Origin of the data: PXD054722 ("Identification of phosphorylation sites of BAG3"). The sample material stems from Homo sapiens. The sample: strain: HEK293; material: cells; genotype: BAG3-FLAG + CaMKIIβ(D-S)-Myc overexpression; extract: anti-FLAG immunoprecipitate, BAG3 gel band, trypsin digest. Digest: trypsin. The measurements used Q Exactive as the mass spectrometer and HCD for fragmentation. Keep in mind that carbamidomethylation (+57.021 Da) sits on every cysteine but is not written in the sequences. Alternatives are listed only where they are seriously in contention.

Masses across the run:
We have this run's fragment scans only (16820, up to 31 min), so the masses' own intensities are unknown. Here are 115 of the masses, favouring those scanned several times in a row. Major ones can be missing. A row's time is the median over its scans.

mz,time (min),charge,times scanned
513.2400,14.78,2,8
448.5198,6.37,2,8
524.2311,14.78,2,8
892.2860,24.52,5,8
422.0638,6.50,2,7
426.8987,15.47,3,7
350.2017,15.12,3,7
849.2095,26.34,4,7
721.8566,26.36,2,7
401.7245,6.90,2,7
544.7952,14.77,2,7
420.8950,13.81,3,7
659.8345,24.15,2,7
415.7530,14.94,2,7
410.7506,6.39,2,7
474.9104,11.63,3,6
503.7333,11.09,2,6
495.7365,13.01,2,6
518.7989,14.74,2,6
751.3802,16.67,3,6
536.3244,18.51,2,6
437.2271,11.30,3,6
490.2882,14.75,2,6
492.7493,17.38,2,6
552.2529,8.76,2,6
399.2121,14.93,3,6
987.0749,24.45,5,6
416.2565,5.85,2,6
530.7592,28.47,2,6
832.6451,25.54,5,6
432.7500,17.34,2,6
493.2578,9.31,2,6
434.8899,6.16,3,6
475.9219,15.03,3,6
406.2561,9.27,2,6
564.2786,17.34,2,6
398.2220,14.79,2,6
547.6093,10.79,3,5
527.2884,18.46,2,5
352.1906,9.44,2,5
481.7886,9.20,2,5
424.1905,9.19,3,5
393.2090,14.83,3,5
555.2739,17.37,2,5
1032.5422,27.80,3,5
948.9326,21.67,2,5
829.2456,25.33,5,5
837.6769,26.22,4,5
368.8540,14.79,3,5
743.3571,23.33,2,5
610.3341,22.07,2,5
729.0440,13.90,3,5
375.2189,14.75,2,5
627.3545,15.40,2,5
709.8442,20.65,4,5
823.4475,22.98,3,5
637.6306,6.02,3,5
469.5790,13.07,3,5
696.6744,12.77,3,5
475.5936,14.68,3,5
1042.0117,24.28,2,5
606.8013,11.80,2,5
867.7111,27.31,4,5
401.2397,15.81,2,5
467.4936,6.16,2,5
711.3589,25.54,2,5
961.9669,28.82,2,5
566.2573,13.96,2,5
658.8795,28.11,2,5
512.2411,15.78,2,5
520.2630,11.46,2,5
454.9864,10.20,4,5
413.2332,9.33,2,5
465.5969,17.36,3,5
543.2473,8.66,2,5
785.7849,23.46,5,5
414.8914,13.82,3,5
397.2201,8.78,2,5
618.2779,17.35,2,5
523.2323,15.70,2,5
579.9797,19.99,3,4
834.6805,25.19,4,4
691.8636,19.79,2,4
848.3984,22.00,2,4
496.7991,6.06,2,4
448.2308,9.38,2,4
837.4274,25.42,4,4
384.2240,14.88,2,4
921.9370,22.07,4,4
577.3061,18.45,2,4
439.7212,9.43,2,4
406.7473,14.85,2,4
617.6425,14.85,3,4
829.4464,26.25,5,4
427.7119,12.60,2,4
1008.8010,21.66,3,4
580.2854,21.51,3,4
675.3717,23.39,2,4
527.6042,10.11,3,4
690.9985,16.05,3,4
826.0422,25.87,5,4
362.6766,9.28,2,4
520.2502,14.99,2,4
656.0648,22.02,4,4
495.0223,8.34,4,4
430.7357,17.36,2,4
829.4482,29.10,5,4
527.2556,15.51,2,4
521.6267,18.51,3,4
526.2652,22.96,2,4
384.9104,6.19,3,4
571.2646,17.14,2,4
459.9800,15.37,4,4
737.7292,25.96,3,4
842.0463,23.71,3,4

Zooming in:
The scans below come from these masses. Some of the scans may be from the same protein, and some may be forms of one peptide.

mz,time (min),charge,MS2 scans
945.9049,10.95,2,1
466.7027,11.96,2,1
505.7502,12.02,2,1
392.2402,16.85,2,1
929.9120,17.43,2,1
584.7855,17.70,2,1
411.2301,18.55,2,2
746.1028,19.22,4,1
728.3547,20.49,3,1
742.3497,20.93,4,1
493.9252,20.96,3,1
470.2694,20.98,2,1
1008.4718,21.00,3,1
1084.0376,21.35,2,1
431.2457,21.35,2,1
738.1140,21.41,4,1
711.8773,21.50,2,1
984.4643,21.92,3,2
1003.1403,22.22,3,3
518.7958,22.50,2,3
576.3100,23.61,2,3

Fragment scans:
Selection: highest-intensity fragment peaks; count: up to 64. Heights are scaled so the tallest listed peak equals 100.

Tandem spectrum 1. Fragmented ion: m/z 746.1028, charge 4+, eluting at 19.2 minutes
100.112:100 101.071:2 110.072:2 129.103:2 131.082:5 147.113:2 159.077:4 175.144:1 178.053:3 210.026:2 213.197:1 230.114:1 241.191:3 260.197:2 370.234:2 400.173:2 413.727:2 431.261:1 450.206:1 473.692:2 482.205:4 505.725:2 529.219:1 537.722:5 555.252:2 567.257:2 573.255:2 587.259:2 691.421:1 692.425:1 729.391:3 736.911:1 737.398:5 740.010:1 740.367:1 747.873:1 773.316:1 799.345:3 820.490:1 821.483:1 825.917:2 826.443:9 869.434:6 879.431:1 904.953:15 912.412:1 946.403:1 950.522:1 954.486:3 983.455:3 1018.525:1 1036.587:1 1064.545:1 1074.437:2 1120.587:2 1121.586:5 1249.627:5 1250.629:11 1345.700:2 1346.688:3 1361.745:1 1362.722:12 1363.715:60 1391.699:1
Ions assigned: 147.11 y1 +K, 260.20 y2 +I, 729.39 y6, 826.44 y7 +P, 413.73 y7^2, 1036.59 y9 +PL, 825.92 y15^2, 869.43 y16^2 +S, 904.95 y17^2 +A, 954.49 y18^2 +V, 159.08 b2 +SA, 230.11 b3 +A, 555.25 b6 +THS, 799.35 b8 +PM[Oxidation], 400.17 b8^2, 473.69 b9^2 +M[Oxidation], 1074.44 b10 +Q, 537.72 b10^2, 587.26 b11^2 +V, 129.10 y1-18, 450.21 b5-18, 131.08 a2, 567.26 internal-PPGWE, 101.07 immonium Q, 110.07 immonium H
Candidate peptides: {"SAATHSPM[Oxidation]M[Oxidation]QVASGNGDRDPLPPGWEIK": "99%"}

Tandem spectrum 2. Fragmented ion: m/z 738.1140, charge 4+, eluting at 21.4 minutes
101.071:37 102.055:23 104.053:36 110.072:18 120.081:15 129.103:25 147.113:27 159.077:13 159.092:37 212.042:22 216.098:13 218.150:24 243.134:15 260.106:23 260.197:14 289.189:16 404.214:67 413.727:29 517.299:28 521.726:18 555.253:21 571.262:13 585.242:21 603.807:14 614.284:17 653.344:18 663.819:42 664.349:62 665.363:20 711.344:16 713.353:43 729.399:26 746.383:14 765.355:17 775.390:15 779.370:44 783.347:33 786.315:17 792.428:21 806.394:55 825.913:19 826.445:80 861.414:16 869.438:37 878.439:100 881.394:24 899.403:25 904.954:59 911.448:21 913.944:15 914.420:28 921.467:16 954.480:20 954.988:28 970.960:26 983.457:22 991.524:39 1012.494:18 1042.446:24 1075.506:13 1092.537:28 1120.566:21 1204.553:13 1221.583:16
Against scan 1, this peptide measures about 31.96 Da lighter. Shared peaks include scan 1's y2, y6, y7, y7^2, y15^2, y16^2, y17^2 and y18^2.
Ions assigned: 147.11 y1 +K, 260.20 y2 +I, 729.40 y6, 826.45 y7 +P, 413.73 y7^2, 825.91 y15^2, 869.44 y16^2 +S, 904.95 y17^2 +A, 954.48 y18^2 +V, 159.08 b2 +SA, 555.25 b6, 783.35 b8 +PM, 1042.45 b10 +MQ, 521.73 b10^2, 571.26 b11^2 +V, 129.10 y1-18, 216.10 internal-ASG, 101.07 immonium Q, 102.06 immonium E, 104.05 immonium M, 110.07 immonium H, 159.09 immonium W, 954.99 y18^2 M+1
Candidate peptides: {"SAATHSPMMQVASGNGDRDPLPPGWEIK": "90%"}

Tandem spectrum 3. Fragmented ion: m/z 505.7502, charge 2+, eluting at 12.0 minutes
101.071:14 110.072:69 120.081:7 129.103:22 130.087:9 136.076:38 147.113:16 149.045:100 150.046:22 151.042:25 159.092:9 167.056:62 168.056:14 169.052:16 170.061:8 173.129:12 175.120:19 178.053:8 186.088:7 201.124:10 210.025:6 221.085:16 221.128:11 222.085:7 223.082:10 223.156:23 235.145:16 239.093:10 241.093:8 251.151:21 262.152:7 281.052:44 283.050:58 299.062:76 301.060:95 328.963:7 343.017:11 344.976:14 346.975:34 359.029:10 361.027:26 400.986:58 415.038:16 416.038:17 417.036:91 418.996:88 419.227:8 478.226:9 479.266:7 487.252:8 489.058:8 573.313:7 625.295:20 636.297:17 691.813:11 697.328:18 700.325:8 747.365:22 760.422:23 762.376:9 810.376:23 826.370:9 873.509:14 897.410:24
Ions assigned: 175.12 y1 +R, 262.15 y2 +S, 478.23 y4 +SE, 625.30 y5 +F, 810.38 y7 +GQ, 897.41 y8 +S, 201.12 b2 +LS, 173.13 a2, 101.07 immonium Q, 120.08 immonium F
Candidate peptides: {"LSGQFSESR": "85%"}

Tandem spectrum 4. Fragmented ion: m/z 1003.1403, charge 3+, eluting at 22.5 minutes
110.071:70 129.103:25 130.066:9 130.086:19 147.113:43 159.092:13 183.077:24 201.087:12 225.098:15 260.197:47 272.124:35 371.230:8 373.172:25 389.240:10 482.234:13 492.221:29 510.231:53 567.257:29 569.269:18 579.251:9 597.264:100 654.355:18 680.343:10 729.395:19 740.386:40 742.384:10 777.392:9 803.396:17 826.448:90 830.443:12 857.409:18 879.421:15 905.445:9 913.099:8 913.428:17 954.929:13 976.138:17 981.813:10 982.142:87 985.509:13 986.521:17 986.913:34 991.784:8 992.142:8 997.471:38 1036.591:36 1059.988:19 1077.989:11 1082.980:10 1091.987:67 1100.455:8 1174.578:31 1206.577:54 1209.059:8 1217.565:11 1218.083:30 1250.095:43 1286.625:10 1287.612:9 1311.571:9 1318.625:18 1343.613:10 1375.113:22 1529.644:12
Against scan 1, this peptide measures about 26.02 Da heavier. Shared peaks include scan 1's y1, y2, y6, y7 and y9. Shifted by that mass: scan 1's b10 to 1100.46.
Ions assigned: 147.11 y1 +K, 260.20 y2 +I, 389.24 y3 +E, 729.40 y6 +PGW, 826.45 y7 +P, 1036.59 y9 +PL, 654.36 y11^2 +RD, 740.39 y13^2 +GD, 201.09 b2 +[Acetyl]-SA, 272.12 b3 +A, 373.17 b4 +T, 510.23 b5 +H, 597.26 b6 +S, 1100.46 b10, 129.10 y1-18, 130.09 y1-17, 371.23 y3-18, 183.08 b2-18, 492.22 b5-18, 579.25 b6-18, 1082.98 b21-17^2, 482.23 a5, 569.27 a6, 981.81 precursor-64^3, 997.47 precursor-17^3, 225.10 internal-HS, 567.26 internal-PPGWE, 680.34 internal-PPGWEI, 110.07 immonium H, 159.09 immonium W
Candidate peptides: {"[Acetyl]-SAATHSPM[Oxidation]MQVASGNGDRDPLPPGWEIK": "55%", "[Acetyl]-SAATHSPMM[Oxidation]QVASGNGDRDPLPPGWEIK": "45%"}
Too few site-determining ions to place the modification firmly.

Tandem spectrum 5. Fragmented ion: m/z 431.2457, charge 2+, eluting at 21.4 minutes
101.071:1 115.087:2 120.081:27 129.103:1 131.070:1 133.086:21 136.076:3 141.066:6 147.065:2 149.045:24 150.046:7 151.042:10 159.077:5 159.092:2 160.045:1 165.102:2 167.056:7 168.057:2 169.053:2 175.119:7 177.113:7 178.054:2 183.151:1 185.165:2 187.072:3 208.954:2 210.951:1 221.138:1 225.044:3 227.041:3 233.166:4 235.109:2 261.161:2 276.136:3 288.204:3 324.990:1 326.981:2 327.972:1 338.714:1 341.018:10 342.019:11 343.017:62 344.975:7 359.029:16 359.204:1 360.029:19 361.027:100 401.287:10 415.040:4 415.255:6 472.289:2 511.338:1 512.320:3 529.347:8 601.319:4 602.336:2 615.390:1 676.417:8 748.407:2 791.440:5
Ions assigned: 175.12 y1 +R, 359.20 y3 +PS, 472.29 y4 +L, 748.41 y6 +FE, 261.16 b2 +LF, 233.17 a2, 120.08 immonium F
Candidate peptides: {"LFELPSR": "60%"}

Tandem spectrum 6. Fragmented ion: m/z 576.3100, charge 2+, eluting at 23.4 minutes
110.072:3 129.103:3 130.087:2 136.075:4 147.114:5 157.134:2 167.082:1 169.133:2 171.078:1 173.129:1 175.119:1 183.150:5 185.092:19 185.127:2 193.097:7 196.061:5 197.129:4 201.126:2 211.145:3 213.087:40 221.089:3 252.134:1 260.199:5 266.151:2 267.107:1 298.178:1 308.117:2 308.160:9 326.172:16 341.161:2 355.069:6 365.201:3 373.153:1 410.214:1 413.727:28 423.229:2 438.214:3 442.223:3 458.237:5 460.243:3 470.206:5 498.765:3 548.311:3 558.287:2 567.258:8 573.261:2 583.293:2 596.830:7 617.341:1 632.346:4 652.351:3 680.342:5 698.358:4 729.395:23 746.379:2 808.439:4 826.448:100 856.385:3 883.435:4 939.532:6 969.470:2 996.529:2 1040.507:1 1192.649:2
Relative to scan 2, the neutral mass is about 1797.82 Da lighter. Shared peaks include that scan's y1, y2, y6, y7 and y7^2.
Ions assigned: 147.11 y1 +K, 260.20 y2 +I, 632.35 y5 +GWE, 729.40 y6 +P, 365.20 y6^2, 826.45 y7 +P, 413.73 y7^2, 939.53 y8 +L, 213.09 b2 +DP, 326.17 b3 +L, 423.23 b4 +P, 129.10 y1-18, 130.09 y1-17, 808.44 y7-18, 308.16 b3-18, 185.09 a2, 298.18 a3, 183.15 internal-PL-28, 211.15 internal-PL, 252.13 internal-PPG, 341.16 internal-PGW, 373.15 internal-GWE, 438.21 internal-PPGW, 470.21 internal-PGWE, 567.26 internal-PPGWE, 583.29 internal-PGWEI, 680.34 internal-PPGWEI
Candidate peptides: {"DPLPPGWEIK": "99%"}

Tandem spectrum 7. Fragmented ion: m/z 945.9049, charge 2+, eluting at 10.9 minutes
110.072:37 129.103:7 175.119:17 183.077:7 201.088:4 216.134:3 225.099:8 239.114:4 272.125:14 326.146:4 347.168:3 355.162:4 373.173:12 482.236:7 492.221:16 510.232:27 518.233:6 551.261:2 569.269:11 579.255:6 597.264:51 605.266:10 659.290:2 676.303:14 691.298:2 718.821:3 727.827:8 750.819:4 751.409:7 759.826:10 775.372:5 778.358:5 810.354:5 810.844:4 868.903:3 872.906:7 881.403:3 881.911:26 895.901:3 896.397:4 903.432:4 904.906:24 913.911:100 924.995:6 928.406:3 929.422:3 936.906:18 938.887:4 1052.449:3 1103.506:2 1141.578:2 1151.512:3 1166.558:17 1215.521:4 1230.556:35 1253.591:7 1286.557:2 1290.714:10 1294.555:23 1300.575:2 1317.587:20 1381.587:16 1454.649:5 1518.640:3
Ions assigned: 175.12 y1 +R, 347.17 y3 +GD, 518.23 y5 +GN, 605.27 y6 +S, 676.30 y7 +A, 775.37 y8 +V, 903.43 y9 +Q, 1294.56 y12 +PM[Oxidation]M[Oxidation], 1381.59 y13 +S, 691.30 y13^2, 1518.64 y14 +H, 759.83 y14^2, 810.35 y15^2 +T, 201.09 b2 +[Acetyl]-SA, 272.13 b3 +A, 373.17 b4 +T, 510.23 b5 +H, 597.26 b6 +S, 1215.52 b11, 1286.56 b12 +A, 1230.56 y12-64, 1317.59 y13-64, 1454.65 y14-64, 727.83 y14-64^2, 750.82 y14-18^2, 183.08 b2-18, 355.16 b4-18, 492.22 b5-18, 579.26 b6-18, 1052.45 b10-64, 1151.51 b11-64, 482.24 a5, 569.27 a6, 913.91 precursor-64^2, 936.91 precursor-18^2, 225.10 internal-HS, 239.11 internal-TH, 326.15 internal-THS, 110.07 immonium H
Candidate peptides: {"[Acetyl]-SAATHSPM[Oxidation]M[Oxidation]QVASGNGDR": "99%"}

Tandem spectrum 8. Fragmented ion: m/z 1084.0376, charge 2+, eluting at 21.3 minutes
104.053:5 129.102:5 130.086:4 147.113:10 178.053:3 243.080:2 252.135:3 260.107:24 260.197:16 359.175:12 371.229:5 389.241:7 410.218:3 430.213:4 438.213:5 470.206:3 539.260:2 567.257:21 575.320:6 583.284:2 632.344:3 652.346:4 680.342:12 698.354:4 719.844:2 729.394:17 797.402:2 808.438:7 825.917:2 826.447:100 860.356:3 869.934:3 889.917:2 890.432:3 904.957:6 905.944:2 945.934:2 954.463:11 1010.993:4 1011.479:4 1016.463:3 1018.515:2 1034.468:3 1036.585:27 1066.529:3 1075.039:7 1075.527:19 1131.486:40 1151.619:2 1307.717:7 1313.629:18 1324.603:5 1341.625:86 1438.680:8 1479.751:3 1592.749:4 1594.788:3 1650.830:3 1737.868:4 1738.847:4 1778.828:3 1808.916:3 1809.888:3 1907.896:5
Relative to scan 2, this peptide measures about 782.37 Da lighter. The peaks in common include scan 2's y1, y2, y6, y7, y15^2 and y17^2.
Ions assigned: 147.11 y1 +K, 260.20 y2 +I, 389.24 y3 +E, 575.32 y4 +W, 632.34 y5 +G, 729.39 y6 +P, 826.45 y7 +P, 1036.59 y9 +PL, 1151.62 y10 +D, 1307.72 y11 +R, 1479.75 y13 +GD, 797.40 y14^2 +N, 1650.83 y15 +G, 825.92 y15^2, 1737.87 y16 +S, 1808.92 y17 +A, 904.96 y17^2, 1018.52 y19^2 +QV, 260.11 b2 +MQ, 359.18 b3 +V, 430.21 b4 +A, 860.36 b9, 1016.46 b10 +R, 1131.49 b11 +D, 1341.63 b13 +PL, 1438.68 b14 +P, 719.84 b14^2, 1592.75 b16 +PG, 1778.83 b17 +W, 889.92 b17^2, 1907.90 b18 +E, 1010.99 b19^2 +I, 129.10 y1-18, 130.09 y1-17, 371.23 y3-18, 808.44 y7-18, 243.08 b2-17, 1324.60 b13-17, 945.93 b18-17^2, 1313.63 a13, 1075.04 precursor-18^2, 1075.53 precursor-17^2, 252.14 internal-PPG, 438.21 internal-PPGW, 470.21 internal-PGWE, 567.26 internal-PPGWE, 680.34 internal-PPGWEI, 104.05 immonium M
Candidate peptides: {"MQVASGNGDRDPLPPGWEIK": "99%"}

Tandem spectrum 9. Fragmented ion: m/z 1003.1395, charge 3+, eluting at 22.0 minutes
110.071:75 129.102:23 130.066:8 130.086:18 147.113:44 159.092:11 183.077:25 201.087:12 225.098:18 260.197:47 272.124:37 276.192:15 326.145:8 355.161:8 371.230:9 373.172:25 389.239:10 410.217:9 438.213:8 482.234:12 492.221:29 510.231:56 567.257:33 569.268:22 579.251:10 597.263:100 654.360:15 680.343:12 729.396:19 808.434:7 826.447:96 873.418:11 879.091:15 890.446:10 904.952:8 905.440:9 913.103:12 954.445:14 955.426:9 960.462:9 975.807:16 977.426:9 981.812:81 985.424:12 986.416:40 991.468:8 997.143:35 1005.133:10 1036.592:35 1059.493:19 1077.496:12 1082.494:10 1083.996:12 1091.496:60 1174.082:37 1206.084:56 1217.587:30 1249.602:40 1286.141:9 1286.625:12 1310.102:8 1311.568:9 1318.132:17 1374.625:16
Compared with scan 1, this peptide measures about 26.01 Da heavier. The peaks in common include scan 1's y1, y2, y6, y7, y9 and y17^2.
Ions assigned: 147.11 y1 +K, 260.20 y2 +I, 389.24 y3 +E, 729.40 y6 +PGW, 826.45 y7 +P, 1036.59 y9 +PL, 654.36 y11^2 +RD, 904.95 y17^2, 1206.08 y22^2, 1249.60 y23^2 +S, 1318.13 y24^2 +H, 201.09 b2 +[Acetyl]-SA, 272.12 b3 +A, 373.17 b4 +T, 510.23 b5 +H, 597.26 b6 +S, 986.42 b19^2, 1091.50 b21^2 +PL, 1310.10 b25^2, 1374.63 b26^2 +E, 129.10 y1-18, 130.09 y1-17, 371.23 y3-18, 808.43 y7-18, 1174.08 y22-64^2, 183.08 b2-18, 355.16 b4-18, 492.22 b5-18, 579.25 b6-18, 977.43 b19-18^2, 1082.49 b21-18^2, 482.23 a5, 569.27 a6, 981.81 precursor-64^3, 997.14 precursor-18^3, 225.10 internal-HS, 326.15 internal-THS, 438.21 internal-PPGW, 567.26 internal-PPGWE, 680.34 internal-PPGWEI, 110.07 immonium H, 159.09 immonium W
Candidate peptides: {"[Acetyl]-SAATHSPMM[Oxidation]QVASGNGDRDPLPPGWEIK": "55%", "[Acetyl]-SAATHSPM[Oxidation]MQVASGNGDRDPLPPGWEIK": "35%"}
Too few site-determining ions to place the modification firmly.

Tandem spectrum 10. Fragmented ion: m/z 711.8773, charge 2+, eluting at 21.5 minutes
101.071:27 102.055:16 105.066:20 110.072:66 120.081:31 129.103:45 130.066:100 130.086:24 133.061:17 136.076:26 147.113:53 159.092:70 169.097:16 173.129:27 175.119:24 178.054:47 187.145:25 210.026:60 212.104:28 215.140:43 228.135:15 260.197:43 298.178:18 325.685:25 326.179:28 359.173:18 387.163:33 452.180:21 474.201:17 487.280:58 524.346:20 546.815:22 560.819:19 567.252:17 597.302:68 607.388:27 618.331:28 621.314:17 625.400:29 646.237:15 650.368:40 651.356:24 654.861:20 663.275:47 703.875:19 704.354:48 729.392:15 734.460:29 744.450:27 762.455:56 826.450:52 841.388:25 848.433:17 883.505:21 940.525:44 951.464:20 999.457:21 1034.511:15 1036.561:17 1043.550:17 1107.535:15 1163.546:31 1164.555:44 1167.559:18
Relative to scan 6, this peptide measures about 271.13 Da heavier. The peaks in common include that scan's y1, y2, y6 and y7. Moved by the same mass: that scan's b3 to 597.30 (b5 here).
Ions assigned: 147.11 y1 +K, 260.20 y2 +I, 729.39 y6, 826.45 y7 +P, 387.16 b3 +DRD, 597.30 b5 +PL, 848.43 b8 +PPG, 1034.51 b9 +W, 1163.55 b10 +E, 129.10 y1-18, 130.09 y1-17, 359.17 a3, 102.06 immonium E, 159.09 immonium W, 1164.56 b10 M+1
Candidate peptides: {"DRDPLPPGWEIK": "90%"}

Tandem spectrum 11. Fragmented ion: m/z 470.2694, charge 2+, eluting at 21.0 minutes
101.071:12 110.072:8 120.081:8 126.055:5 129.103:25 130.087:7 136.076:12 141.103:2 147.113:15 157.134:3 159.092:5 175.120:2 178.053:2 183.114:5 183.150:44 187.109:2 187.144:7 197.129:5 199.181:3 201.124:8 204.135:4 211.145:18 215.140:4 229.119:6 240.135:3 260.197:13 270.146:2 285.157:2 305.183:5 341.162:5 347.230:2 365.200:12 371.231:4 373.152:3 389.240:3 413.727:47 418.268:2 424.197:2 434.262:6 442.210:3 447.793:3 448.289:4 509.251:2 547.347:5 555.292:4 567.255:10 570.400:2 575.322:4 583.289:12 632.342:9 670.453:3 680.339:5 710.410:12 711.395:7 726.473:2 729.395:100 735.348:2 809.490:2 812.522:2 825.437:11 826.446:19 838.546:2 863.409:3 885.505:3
Compared with scan 6, the neutral mass is about 212.08 Da lighter. Recurring here: that scan's y1, y2, y5, y6, y6^2, y7 and y7^2. Moved by the same mass: scan 6's b4 to 211.15 (b2 here).
Ions assigned: 147.11 y1 +K, 260.20 y2 +I, 389.24 y3 +E, 575.32 y4 +W, 632.34 y5 +G, 729.40 y6 +P, 365.20 y6^2, 826.45 y7 +P, 413.73 y7^2, 211.15 b2 +LP, 680.34 b6, 129.10 y1-18, 130.09 y1-17, 371.23 y3-18, 183.15 a2, 341.16 internal-PGW, 373.15 internal-GWE, 567.26 internal-PPGWE, 583.29 internal-PGWEI, 159.09 immonium W
Candidate peptides: {"LPPGWEIK": "99%"}

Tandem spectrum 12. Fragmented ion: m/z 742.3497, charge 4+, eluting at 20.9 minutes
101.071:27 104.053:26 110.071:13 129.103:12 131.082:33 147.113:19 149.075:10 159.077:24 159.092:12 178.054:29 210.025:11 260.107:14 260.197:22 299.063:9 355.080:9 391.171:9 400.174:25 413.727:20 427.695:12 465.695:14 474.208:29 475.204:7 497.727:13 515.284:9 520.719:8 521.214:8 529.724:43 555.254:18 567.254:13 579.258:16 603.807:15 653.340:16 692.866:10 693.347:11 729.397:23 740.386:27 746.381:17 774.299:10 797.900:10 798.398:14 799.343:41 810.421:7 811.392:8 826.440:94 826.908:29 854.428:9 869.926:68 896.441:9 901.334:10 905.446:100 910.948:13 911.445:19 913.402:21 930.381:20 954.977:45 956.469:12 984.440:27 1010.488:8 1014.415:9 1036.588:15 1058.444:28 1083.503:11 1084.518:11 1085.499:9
Compared with scan 1, the neutral mass is about 15.01 Da lighter. Shared peaks include that scan's b8, b8^2, y1, y2, y6, y7, y7^2 and y9.
Ions assigned: 147.11 y1 +K, 260.20 y2 +I, 729.40 y6, 826.44 y7 +P, 413.73 y7^2, 1036.59 y9 +PL, 740.39 y13^2, 797.90 y14^2 +N[Deamidated], 869.93 y16^2 +SG, 905.45 y17^2 +A, 954.98 y18^2 +V, 1084.52 y20^2 +MQ, 159.08 b2 +SA, 555.25 b6, 799.34 b8 +PM[Oxidation], 400.17 b8^2, 930.38 b9 +M, 465.70 b9^2, 1058.44 b10 +Q, 529.72 b10^2, 579.26 b11^2 +V, 129.10 y1-18, 896.44 y17-18^2, 1010.49 y19-17^2, 391.17 b8-18^2, 520.72 b10-18^2, 521.21 b10-17^2, 131.08 a2, 260.11 internal-MQ, 567.25 internal-PPGWE, 101.07 immonium Q, 104.05 immonium M, 110.07 immonium H, 159.09 immonium W, 798.40 y14^2 M+1
Candidate peptides: {"SAATHSPM[Oxidation]MQVASGN[Deamidated]GDRDPLPPGWEIK": "98%"}

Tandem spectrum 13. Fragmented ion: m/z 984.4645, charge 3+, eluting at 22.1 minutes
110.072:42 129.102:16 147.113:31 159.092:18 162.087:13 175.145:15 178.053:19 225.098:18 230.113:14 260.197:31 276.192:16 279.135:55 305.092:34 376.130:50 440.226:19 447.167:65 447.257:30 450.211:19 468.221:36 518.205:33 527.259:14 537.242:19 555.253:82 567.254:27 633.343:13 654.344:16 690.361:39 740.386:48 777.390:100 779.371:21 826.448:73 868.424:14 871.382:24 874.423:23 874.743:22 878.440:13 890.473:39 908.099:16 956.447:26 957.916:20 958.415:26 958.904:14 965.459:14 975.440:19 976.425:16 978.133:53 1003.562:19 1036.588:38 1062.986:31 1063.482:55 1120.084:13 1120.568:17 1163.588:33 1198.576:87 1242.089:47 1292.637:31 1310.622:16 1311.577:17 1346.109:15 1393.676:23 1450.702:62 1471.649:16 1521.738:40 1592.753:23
Ions assigned: 147.11 y1 +K, 260.20 y2 +I, 826.45 y7, 1036.59 y9 +PL, 740.39 y13^2, 1198.58 y22^2, 1242.09 y23^2 +S, 1310.62 y24^2 +H, 230.11 b3 +SAA, 468.22 b5 +TH, 555.25 b6 +S, 1471.65 b15, 957.92 b19^2, 1062.99 b21^2 +PL, 1346.11 b26^2, 129.10 y1-18, 450.21 b5-18, 537.24 b6-18, 440.23 a5, 527.26 a6, 978.13 precursor-18^3, 567.25 internal-PPGWE, 110.07 immonium H, 159.09 immonium W, 958.42 b19^2 M+1, 1063.48 b21^2 M+1
Candidate peptides: {"SAATHSPMMQVASGN[Deamidated]GDRDPLPPGWEIK as its M+1 isotope": "90%"}

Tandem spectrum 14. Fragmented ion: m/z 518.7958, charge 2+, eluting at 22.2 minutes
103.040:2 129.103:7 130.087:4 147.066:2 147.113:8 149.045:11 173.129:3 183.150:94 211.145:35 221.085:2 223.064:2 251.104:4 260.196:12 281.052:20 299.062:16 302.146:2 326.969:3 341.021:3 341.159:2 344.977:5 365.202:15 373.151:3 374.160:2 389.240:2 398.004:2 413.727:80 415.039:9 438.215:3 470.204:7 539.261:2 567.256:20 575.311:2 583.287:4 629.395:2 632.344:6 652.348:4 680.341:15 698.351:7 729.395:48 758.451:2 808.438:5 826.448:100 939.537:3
Relative to scan 11, this peptide measures about 97.05 Da heavier. Shared peaks include scan 11's y1, y2, y3, y5, y6, y6^2, y7 and y7^2.
Ions assigned: 147.11 y1 +K, 260.20 y2 +I, 389.24 y3 +E, 632.34 y5 +GW, 729.40 y6 +P, 365.20 y6^2, 826.45 y7 +P, 413.73 y7^2, 939.54 y8 +L, 211.15 b2 +PL, 129.10 y1-18, 130.09 y1-17, 808.44 y7-18, 183.15 a2, 341.16 internal-PGW, 373.15 internal-GWE, 438.22 internal-PPGW, 470.20 internal-PGWE, 567.26 internal-PPGWE, 583.29 internal-PGWEI, 680.34 internal-PPGWEI
Candidate peptides: {"PLPPGWEIK": "99%"}

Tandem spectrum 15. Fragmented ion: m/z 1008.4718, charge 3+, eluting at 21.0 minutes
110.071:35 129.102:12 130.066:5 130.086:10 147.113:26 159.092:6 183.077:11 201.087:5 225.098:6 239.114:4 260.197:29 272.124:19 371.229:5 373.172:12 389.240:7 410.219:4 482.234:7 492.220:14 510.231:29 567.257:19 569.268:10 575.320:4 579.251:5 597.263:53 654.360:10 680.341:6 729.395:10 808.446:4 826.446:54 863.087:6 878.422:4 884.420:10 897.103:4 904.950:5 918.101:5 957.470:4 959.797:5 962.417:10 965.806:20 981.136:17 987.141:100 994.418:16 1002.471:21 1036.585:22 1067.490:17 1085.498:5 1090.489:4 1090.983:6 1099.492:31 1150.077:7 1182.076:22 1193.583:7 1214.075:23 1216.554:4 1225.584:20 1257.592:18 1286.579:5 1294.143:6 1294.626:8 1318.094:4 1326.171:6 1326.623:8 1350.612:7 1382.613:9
Against scan 1, this peptide measures about 42.01 Da heavier. The peaks in common include that scan's y1, y2, y6, y7, y9 and y17^2. Shifted by that mass: scan 1's b2 to 201.09, b3 to 272.12, b6 to 597.26.
Ions assigned: 147.11 y1 +K, 260.20 y2 +I, 389.24 y3 +E, 575.32 y4 +W, 729.40 y6 +PG, 826.45 y7 +P, 1036.59 y9 +PL, 654.36 y11^2 +RD, 904.95 y17^2, 1214.08 y22^2, 1257.59 y23^2 +S, 918.10 y25^3 +TH, 201.09 b2 +[Acetyl]-SA, 272.12 b3 +A, 373.17 b4 +T, 510.23 b5 +H, 597.26 b6 +S, 994.42 b19^2, 1099.49 b21^2 +PL, 1318.09 b25^2, 1382.61 b26^2 +E, 129.10 y1-18, 130.09 y1-17, 371.23 y3-18, 1182.08 y22-64^2, 183.08 b2-18, 492.22 b5-18, 579.25 b6-18, 1090.49 b21-18^2, 482.23 a5, 569.27 a6, 987.14 precursor-64^3, 1002.47 precursor-18^3, 225.10 internal-HS, 239.11 internal-TH, 567.26 internal-PPGWE, 680.34 internal-PPGWEI, 110.07 immonium H, 159.09 immonium W, 1090.98 b21-18^2 M+1
Candidate peptides: {"[Acetyl]-SAATHSPM[Oxidation]M[Oxidation]QVASGNGDRDPLPPGWEIK": "99%"}

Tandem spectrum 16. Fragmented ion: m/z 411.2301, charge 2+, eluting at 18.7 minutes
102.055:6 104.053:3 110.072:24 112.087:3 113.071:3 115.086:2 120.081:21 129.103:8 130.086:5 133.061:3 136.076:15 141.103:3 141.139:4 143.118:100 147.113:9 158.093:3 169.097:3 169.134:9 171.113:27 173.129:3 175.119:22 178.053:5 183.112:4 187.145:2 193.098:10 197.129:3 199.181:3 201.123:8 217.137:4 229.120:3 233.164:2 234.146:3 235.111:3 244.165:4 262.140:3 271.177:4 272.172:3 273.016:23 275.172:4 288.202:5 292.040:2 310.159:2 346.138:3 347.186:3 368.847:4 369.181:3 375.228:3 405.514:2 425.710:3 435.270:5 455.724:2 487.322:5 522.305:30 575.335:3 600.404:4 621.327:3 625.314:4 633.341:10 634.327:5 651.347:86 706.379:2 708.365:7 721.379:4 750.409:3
Ions assigned: 175.12 y1 +R, 288.20 y2 +L, 435.27 y3 +F, 522.31 y4 +S, 651.35 y5 +E, 750.41 y6 +V, 171.11 b2 +AV, 158.09 y1-17, 271.18 y2-17, 633.34 y5-18, 634.33 y5-17, 369.18 b4-18, 143.12 a2, 201.12 internal-VE-28, 229.12 internal-VE, 102.06 immonium E, 112.09 immonium R-17, 120.08 immonium F
Candidate peptides: {"AVESFLR": "99%"}

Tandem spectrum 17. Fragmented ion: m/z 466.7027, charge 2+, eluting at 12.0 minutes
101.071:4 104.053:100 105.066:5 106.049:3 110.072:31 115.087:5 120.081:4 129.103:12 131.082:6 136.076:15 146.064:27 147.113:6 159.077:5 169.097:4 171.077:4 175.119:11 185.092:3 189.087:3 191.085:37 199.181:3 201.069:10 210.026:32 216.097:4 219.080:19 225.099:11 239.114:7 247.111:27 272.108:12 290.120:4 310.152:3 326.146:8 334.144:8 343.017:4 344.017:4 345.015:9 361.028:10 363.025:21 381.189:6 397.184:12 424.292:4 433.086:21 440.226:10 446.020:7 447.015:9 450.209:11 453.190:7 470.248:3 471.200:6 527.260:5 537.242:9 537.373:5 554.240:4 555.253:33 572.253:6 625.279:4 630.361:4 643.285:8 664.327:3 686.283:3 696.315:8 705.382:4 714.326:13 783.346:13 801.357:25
Ions assigned: 247.11 y2 +PM, 334.14 y3 +S, 471.20 y4 +H, 572.25 y5 +T, 643.29 y6 +A, 714.33 y7 +A, 801.36 y8 +S, 219.08 b2 +MS, 290.12 b3 +A, 783.35 b8, 453.19 y4-18, 554.24 y5-18, 625.28 y6-18, 696.32 y7-18, 201.07 b2-18, 272.11 b3-18, 191.09 a2, 131.08 internal-SA-28, 159.08 internal-SA, 185.09 internal-SP, 225.10 internal-HS, 239.11 internal-TH, 310.15 internal-ATH, 326.15 internal-THS, 381.19 internal-AATH, 397.18 internal-ATHS, 104.05 immonium M, 110.07 immonium H
Candidate peptides: {"MSAATHSPM": "99%"}

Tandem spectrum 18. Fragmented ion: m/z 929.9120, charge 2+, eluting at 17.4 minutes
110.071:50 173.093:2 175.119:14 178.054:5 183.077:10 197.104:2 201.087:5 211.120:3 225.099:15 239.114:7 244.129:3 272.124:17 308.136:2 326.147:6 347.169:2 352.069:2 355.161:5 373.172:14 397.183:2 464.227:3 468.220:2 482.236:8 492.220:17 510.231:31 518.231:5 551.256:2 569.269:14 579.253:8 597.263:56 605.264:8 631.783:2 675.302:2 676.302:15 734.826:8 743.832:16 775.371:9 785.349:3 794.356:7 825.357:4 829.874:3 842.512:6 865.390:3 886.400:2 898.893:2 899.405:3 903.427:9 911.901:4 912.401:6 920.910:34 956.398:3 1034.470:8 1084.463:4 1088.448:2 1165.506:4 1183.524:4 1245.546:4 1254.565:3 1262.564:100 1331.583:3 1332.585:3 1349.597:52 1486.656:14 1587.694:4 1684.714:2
Compared with scan 7, this peptide measures about 31.99 Da lighter. Recurring here: that scan's b6, y1, y3, y5, y6, y7, y8 and y9. Shifted by that mass, divided by the ion's charge: scan 7's b11 to 1183.52, b12 to 1254.57, y12 to 1262.56, y13 to 1349.60, y13^2 to 675.30.
Ions assigned: 175.12 y1 +R, 347.17 y3 +GD, 518.23 y5 +GN, 605.26 y6 +S, 676.30 y7 +A, 775.37 y8 +V, 903.43 y9 +Q, 1034.47 y10 +M, 1165.51 y11 +M, 1262.56 y12 +P, 631.78 y12^2, 1349.60 y13 +S, 675.30 y13^2, 1486.66 y14 +H, 743.83 y14^2, 1587.69 y15 +T, 794.36 y15^2, 829.87 y16^2 +A, 865.39 y17^2 +A, 201.09 b2 +[Acetyl]-SA, 272.12 b3 +A, 373.17 b4 +T, 510.23 b5 +H, 597.26 b6 +S, 825.36 b8 +PM, 956.40 b9 +M, 1084.46 b10 +Q, 1183.52 b11 +V, 1254.57 b12 +A, 785.35 b16^2, 1684.71 b17 +D, 886.40 y9-17, 1245.55 y12-17, 1331.58 y13-18, 734.83 y14-18^2, 183.08 b2-18, 355.16 b4-18, 492.22 b5-18, 579.25 b6-18, 173.09 a2, 244.13 a3, 482.24 a5, 569.27 a6, 920.91 precursor-18^2, 197.10 internal-HS-28, 211.12 internal-TH-28, 225.10 internal-HS, 239.11 internal-TH, 308.14 internal-THS-18, 326.15 internal-THS, 397.18 internal-ATHS, 110.07 immonium H, 1332.59 y13-18 M+1
Candidate peptides: {"[Acetyl]-SAATHSPMMQVASGNGDR": "99%"}

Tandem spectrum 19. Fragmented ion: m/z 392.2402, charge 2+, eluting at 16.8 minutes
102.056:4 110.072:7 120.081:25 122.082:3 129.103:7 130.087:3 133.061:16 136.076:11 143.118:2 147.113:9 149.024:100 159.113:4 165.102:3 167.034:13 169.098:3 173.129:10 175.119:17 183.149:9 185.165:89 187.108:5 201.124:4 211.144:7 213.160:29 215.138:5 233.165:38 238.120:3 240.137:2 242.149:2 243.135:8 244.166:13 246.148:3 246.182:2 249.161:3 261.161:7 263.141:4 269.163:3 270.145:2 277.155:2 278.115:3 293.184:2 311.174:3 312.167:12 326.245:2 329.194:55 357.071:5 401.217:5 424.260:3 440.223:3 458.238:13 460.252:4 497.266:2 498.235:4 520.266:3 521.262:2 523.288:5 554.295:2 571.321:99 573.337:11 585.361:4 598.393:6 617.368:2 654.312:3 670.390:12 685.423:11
Ions assigned: 175.12 y1 +R, 329.19 y3 +PG, 458.24 y4 +E, 571.32 y5 +L, 670.39 y6 +V, 213.16 b2 +LV, 326.25 b3 +L, 312.17 y3-17, 440.22 y4-18, 554.30 y5-17, 277.16 y5-18^2, 185.17 a2, 215.14 internal-LE-28, 243.14 internal-LE, 102.06 immonium E
Candidate peptides: {"LVLEPGR": "80%"}

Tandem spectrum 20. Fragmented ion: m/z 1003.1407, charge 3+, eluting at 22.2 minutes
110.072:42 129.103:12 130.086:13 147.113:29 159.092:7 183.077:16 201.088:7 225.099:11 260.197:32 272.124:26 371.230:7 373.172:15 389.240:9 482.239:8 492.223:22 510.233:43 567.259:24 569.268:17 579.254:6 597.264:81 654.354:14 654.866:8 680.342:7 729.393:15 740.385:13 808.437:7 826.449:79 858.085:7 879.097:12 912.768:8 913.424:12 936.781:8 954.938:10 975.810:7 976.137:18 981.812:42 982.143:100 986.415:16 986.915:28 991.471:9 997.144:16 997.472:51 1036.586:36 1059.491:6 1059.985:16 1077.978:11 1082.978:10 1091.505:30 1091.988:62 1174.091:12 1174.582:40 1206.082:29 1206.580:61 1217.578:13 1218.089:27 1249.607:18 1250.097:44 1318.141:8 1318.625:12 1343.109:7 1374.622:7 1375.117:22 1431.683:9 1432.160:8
Relative to scan 15, the neutral mass is about 15.99 Da lighter. Shared peaks include that scan's b6, y1, y2, y3, y6, y7, y9 and y11^2. Shifted by that mass, divided by the ion's charge: that scan's b19^2 to 986.42, b26^2 to 1374.62, y22^2 to 1206.08, y23^2 to 1249.61, y25^3 to 912.77.
Ions assigned: 147.11 y1 +K, 260.20 y2 +I, 389.24 y3 +E, 729.39 y6 +PGW, 826.45 y7 +P, 1036.59 y9 +PL, 654.35 y11^2 +RD, 740.39 y13^2 +GD, 1206.08 y22^2, 1249.61 y23^2 +S, 912.77 y25^3 +TH, 201.09 b2 +[Acetyl]-SA, 272.12 b3 +A, 373.17 b4 +T, 510.23 b5 +H, 597.26 b6 +S, 986.42 b19^2, 1374.62 b26^2, 129.10 y1-18, 130.09 y1-17, 371.23 y3-18, 808.44 y7-18, 183.08 b2-18, 492.22 b5-18, 579.25 b6-18, 1082.98 b21-17^2, 482.24 a5, 569.27 a6, 981.81 precursor-64^3, 997.14 precursor-18^3, 997.47 precursor-17^3, 225.10 internal-HS, 567.26 internal-PPGWE, 680.34 internal-PPGWEI, 110.07 immonium H, 159.09 immonium W, 982.14 precursor-64^3 M+1, 986.92 b19^2 M+1, 1206.58 y22^2 M+1, 1375.12 b26^2 M+1
Candidate peptides: {"[Acetyl]-SAATHSPMM[Oxidation]QVASGNGDRDPLPPGWEIK": "55%", "[Acetyl]-SAATHSPM[Oxidation]MQVASGNGDRDPLPPGWEIK": "35%"}
Too few site-determining ions to place the modification firmly.

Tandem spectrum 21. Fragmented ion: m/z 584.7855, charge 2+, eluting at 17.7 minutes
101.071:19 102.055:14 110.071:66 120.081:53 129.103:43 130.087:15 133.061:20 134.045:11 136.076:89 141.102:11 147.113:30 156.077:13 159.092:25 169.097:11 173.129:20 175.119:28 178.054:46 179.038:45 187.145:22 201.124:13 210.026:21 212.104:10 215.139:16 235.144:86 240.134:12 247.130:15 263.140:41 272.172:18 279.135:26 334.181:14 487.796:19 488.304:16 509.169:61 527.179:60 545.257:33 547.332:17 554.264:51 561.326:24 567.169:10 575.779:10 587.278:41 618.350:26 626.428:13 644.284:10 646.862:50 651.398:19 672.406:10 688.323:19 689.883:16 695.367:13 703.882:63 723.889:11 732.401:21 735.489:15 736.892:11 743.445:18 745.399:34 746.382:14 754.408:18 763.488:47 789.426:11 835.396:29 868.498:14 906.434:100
Ions assigned: 175.12 y1 +R, 587.28 y5, 688.32 y6 +T, 835.40 y7 +F, 906.43 y8 +A, 263.14 b2 +YV, 334.18 b3 +A, 235.14 a2, 575.78 precursor-18^2, 102.06 immonium E, 120.08 immonium F, 136.08 immonium Y
Candidate peptides: {"YVAFTPEGER": "99%"}

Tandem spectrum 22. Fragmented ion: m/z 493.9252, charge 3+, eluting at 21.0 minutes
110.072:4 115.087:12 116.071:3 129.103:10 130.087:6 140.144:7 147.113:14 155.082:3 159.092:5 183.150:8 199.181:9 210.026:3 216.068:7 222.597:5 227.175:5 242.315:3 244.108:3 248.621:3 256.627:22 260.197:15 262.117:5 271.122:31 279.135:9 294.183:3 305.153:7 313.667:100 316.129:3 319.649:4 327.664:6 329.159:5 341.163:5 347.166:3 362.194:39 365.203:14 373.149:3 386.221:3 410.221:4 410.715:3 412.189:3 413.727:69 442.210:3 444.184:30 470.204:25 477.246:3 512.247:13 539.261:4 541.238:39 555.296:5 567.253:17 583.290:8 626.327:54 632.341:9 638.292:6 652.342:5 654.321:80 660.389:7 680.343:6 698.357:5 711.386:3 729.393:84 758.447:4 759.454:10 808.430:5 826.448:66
Compared with scan 10, the neutral mass is about 57.01 Da heavier. Recurring here: scan 10's y1, y2, y6 and y7. Moved by the same mass: scan 10's b3 to 444.18 (b4 here), b5 to 654.32 (b6 here).
Ions assigned: 147.11 y1 +K, 260.20 y2 +I, 632.34 y5 +GWE, 729.39 y6 +P, 365.20 y6^2, 826.45 y7 +P, 413.73 y7^2, 329.16 b3 +GDR, 444.18 b4 +D, 222.60 b4^2, 541.24 b5 +P, 271.12 b5^2, 654.32 b6 +L, 327.66 b6^2, 129.10 y1-18, 130.09 y1-17, 711.39 y6-18, 808.43 y7-18, 262.12 b5-18^2, 626.33 a6, 155.08 internal-PG, 244.11 internal-GW, 316.13 internal-WE, 341.16 internal-PGW, 373.15 internal-GWE, 470.20 internal-PGWE, 567.25 internal-PPGWE, 583.29 internal-PGWEI, 680.34 internal-PPGWEI, 159.09 immonium W
Candidate peptides: {"GDRDPLPPGWEIK": "99%"}

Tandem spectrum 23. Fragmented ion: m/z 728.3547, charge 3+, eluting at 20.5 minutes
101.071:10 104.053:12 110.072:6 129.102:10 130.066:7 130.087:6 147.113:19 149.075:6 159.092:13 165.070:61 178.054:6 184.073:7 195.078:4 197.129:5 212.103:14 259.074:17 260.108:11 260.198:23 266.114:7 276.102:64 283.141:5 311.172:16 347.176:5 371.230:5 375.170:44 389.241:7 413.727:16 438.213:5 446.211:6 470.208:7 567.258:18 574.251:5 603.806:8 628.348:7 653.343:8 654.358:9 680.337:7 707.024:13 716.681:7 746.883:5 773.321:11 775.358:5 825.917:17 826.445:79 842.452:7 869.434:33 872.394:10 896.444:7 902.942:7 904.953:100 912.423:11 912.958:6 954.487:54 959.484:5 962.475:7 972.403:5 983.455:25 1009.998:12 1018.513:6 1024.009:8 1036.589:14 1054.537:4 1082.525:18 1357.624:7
Against scan 8, this peptide measures about 15.98 Da heavier. The peaks in common include scan 8's y1, y2, y3, y7, y9, y15^2, y17^2 and y19^2. Shifted by that mass: scan 8's b13 to 1357.62.
Ions assigned: 147.11 y1 +K, 260.20 y2 +I, 389.24 y3 +E, 826.45 y7, 413.73 y7^2, 1036.59 y9 +PL, 654.36 y11^2 +RD, 825.92 y15^2, 869.43 y16^2 +S, 904.95 y17^2 +A, 954.49 y18^2 +V, 1018.51 y19^2 +Q, 276.10 b2 +M[Oxidation]Q, 375.17 b3 +V, 446.21 b4 +A, 574.25 b11^2, 1357.62 b13 +PL, 129.10 y1-18, 130.09 y1-17, 371.23 y3-18, 896.44 y17-17^2, 1010.00 y19-17^2, 212.10 b2-64, 259.07 b2-17, 311.17 b3-64, 347.18 a3, 707.02 precursor-64^3, 438.21 internal-PPGW, 470.21 internal-PGWE, 567.26 internal-PPGWE, 101.07 immonium Q, 104.05 immonium M, 159.09 immonium W
Candidate peptides: {"M[Oxidation]QVASGNGDRDPLPPGWEIK": "99%"}

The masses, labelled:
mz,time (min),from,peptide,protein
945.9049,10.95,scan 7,[Acetyl]-SAATHSPM[Oxidation]M[Oxidation]QVASGNGDR,BAG3
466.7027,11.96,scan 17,MSAATHSPM,BAG3
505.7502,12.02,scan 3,LSGQFSESR,KLHL11
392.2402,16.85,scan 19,LVLEPGR (uncertain),"TBK1, if the peptide is right"
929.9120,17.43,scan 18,[Acetyl]-SAATHSPMMQVASGNGDR,BAG3
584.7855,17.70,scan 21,YVAFTPEGER,HSPA5
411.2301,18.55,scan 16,AVESFLR,TRPC4AP (or a close relative)
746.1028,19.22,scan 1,SAATHSPM[Oxidation]M[Oxidation]QVASGNGDRDPLPPGWEIK,BAG3
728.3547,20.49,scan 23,M[Oxidation]QVASGNGDRDPLPPGWEIK,BAG3
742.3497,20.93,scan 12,SAATHSPM[Oxidation]MQVASGN[Deamidated]GDRDPLPPGWEIK,BAG3
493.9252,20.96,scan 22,GDRDPLPPGWEIK,BAG3
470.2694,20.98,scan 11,LPPGWEIK,BAG3
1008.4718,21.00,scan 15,[Acetyl]-SAATHSPM[Oxidation]M[Oxidation]QVASGNGDRDPLPPGWEIK,BAG3
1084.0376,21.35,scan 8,MQVASGNGDRDPLPPGWEIK,BAG3
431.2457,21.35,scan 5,LFELPSR (uncertain),"VPS51, if the peptide is right"
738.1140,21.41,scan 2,SAATHSPMMQVASGNGDRDPLPPGWEIK,BAG3
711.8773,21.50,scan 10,DRDPLPPGWEIK,BAG3
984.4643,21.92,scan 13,SAATHSPMMQVASGN[Deamidated]GDRDPLPPGWEIK as its M+1 isotope,BAG3
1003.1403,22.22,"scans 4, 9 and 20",[Acetyl]-SAATHSPMM[Oxidation]QVASGNGDRDPLPPGWEIK (site uncertain),BAG3
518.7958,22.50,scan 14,PLPPGWEIK,BAG3
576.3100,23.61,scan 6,DPLPPGWEIK,BAG3

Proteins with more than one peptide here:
- Scans 1, 2, 4, 6, 7, 8, 9, 10, 11, 12, 13, 14, 15, 17, 18, 20, 22 and 23: 9 peptides of BAG family molecular chaperone regulator 3 (BAG3, O95817). These scans cover residues 1-29 of its 575 residues.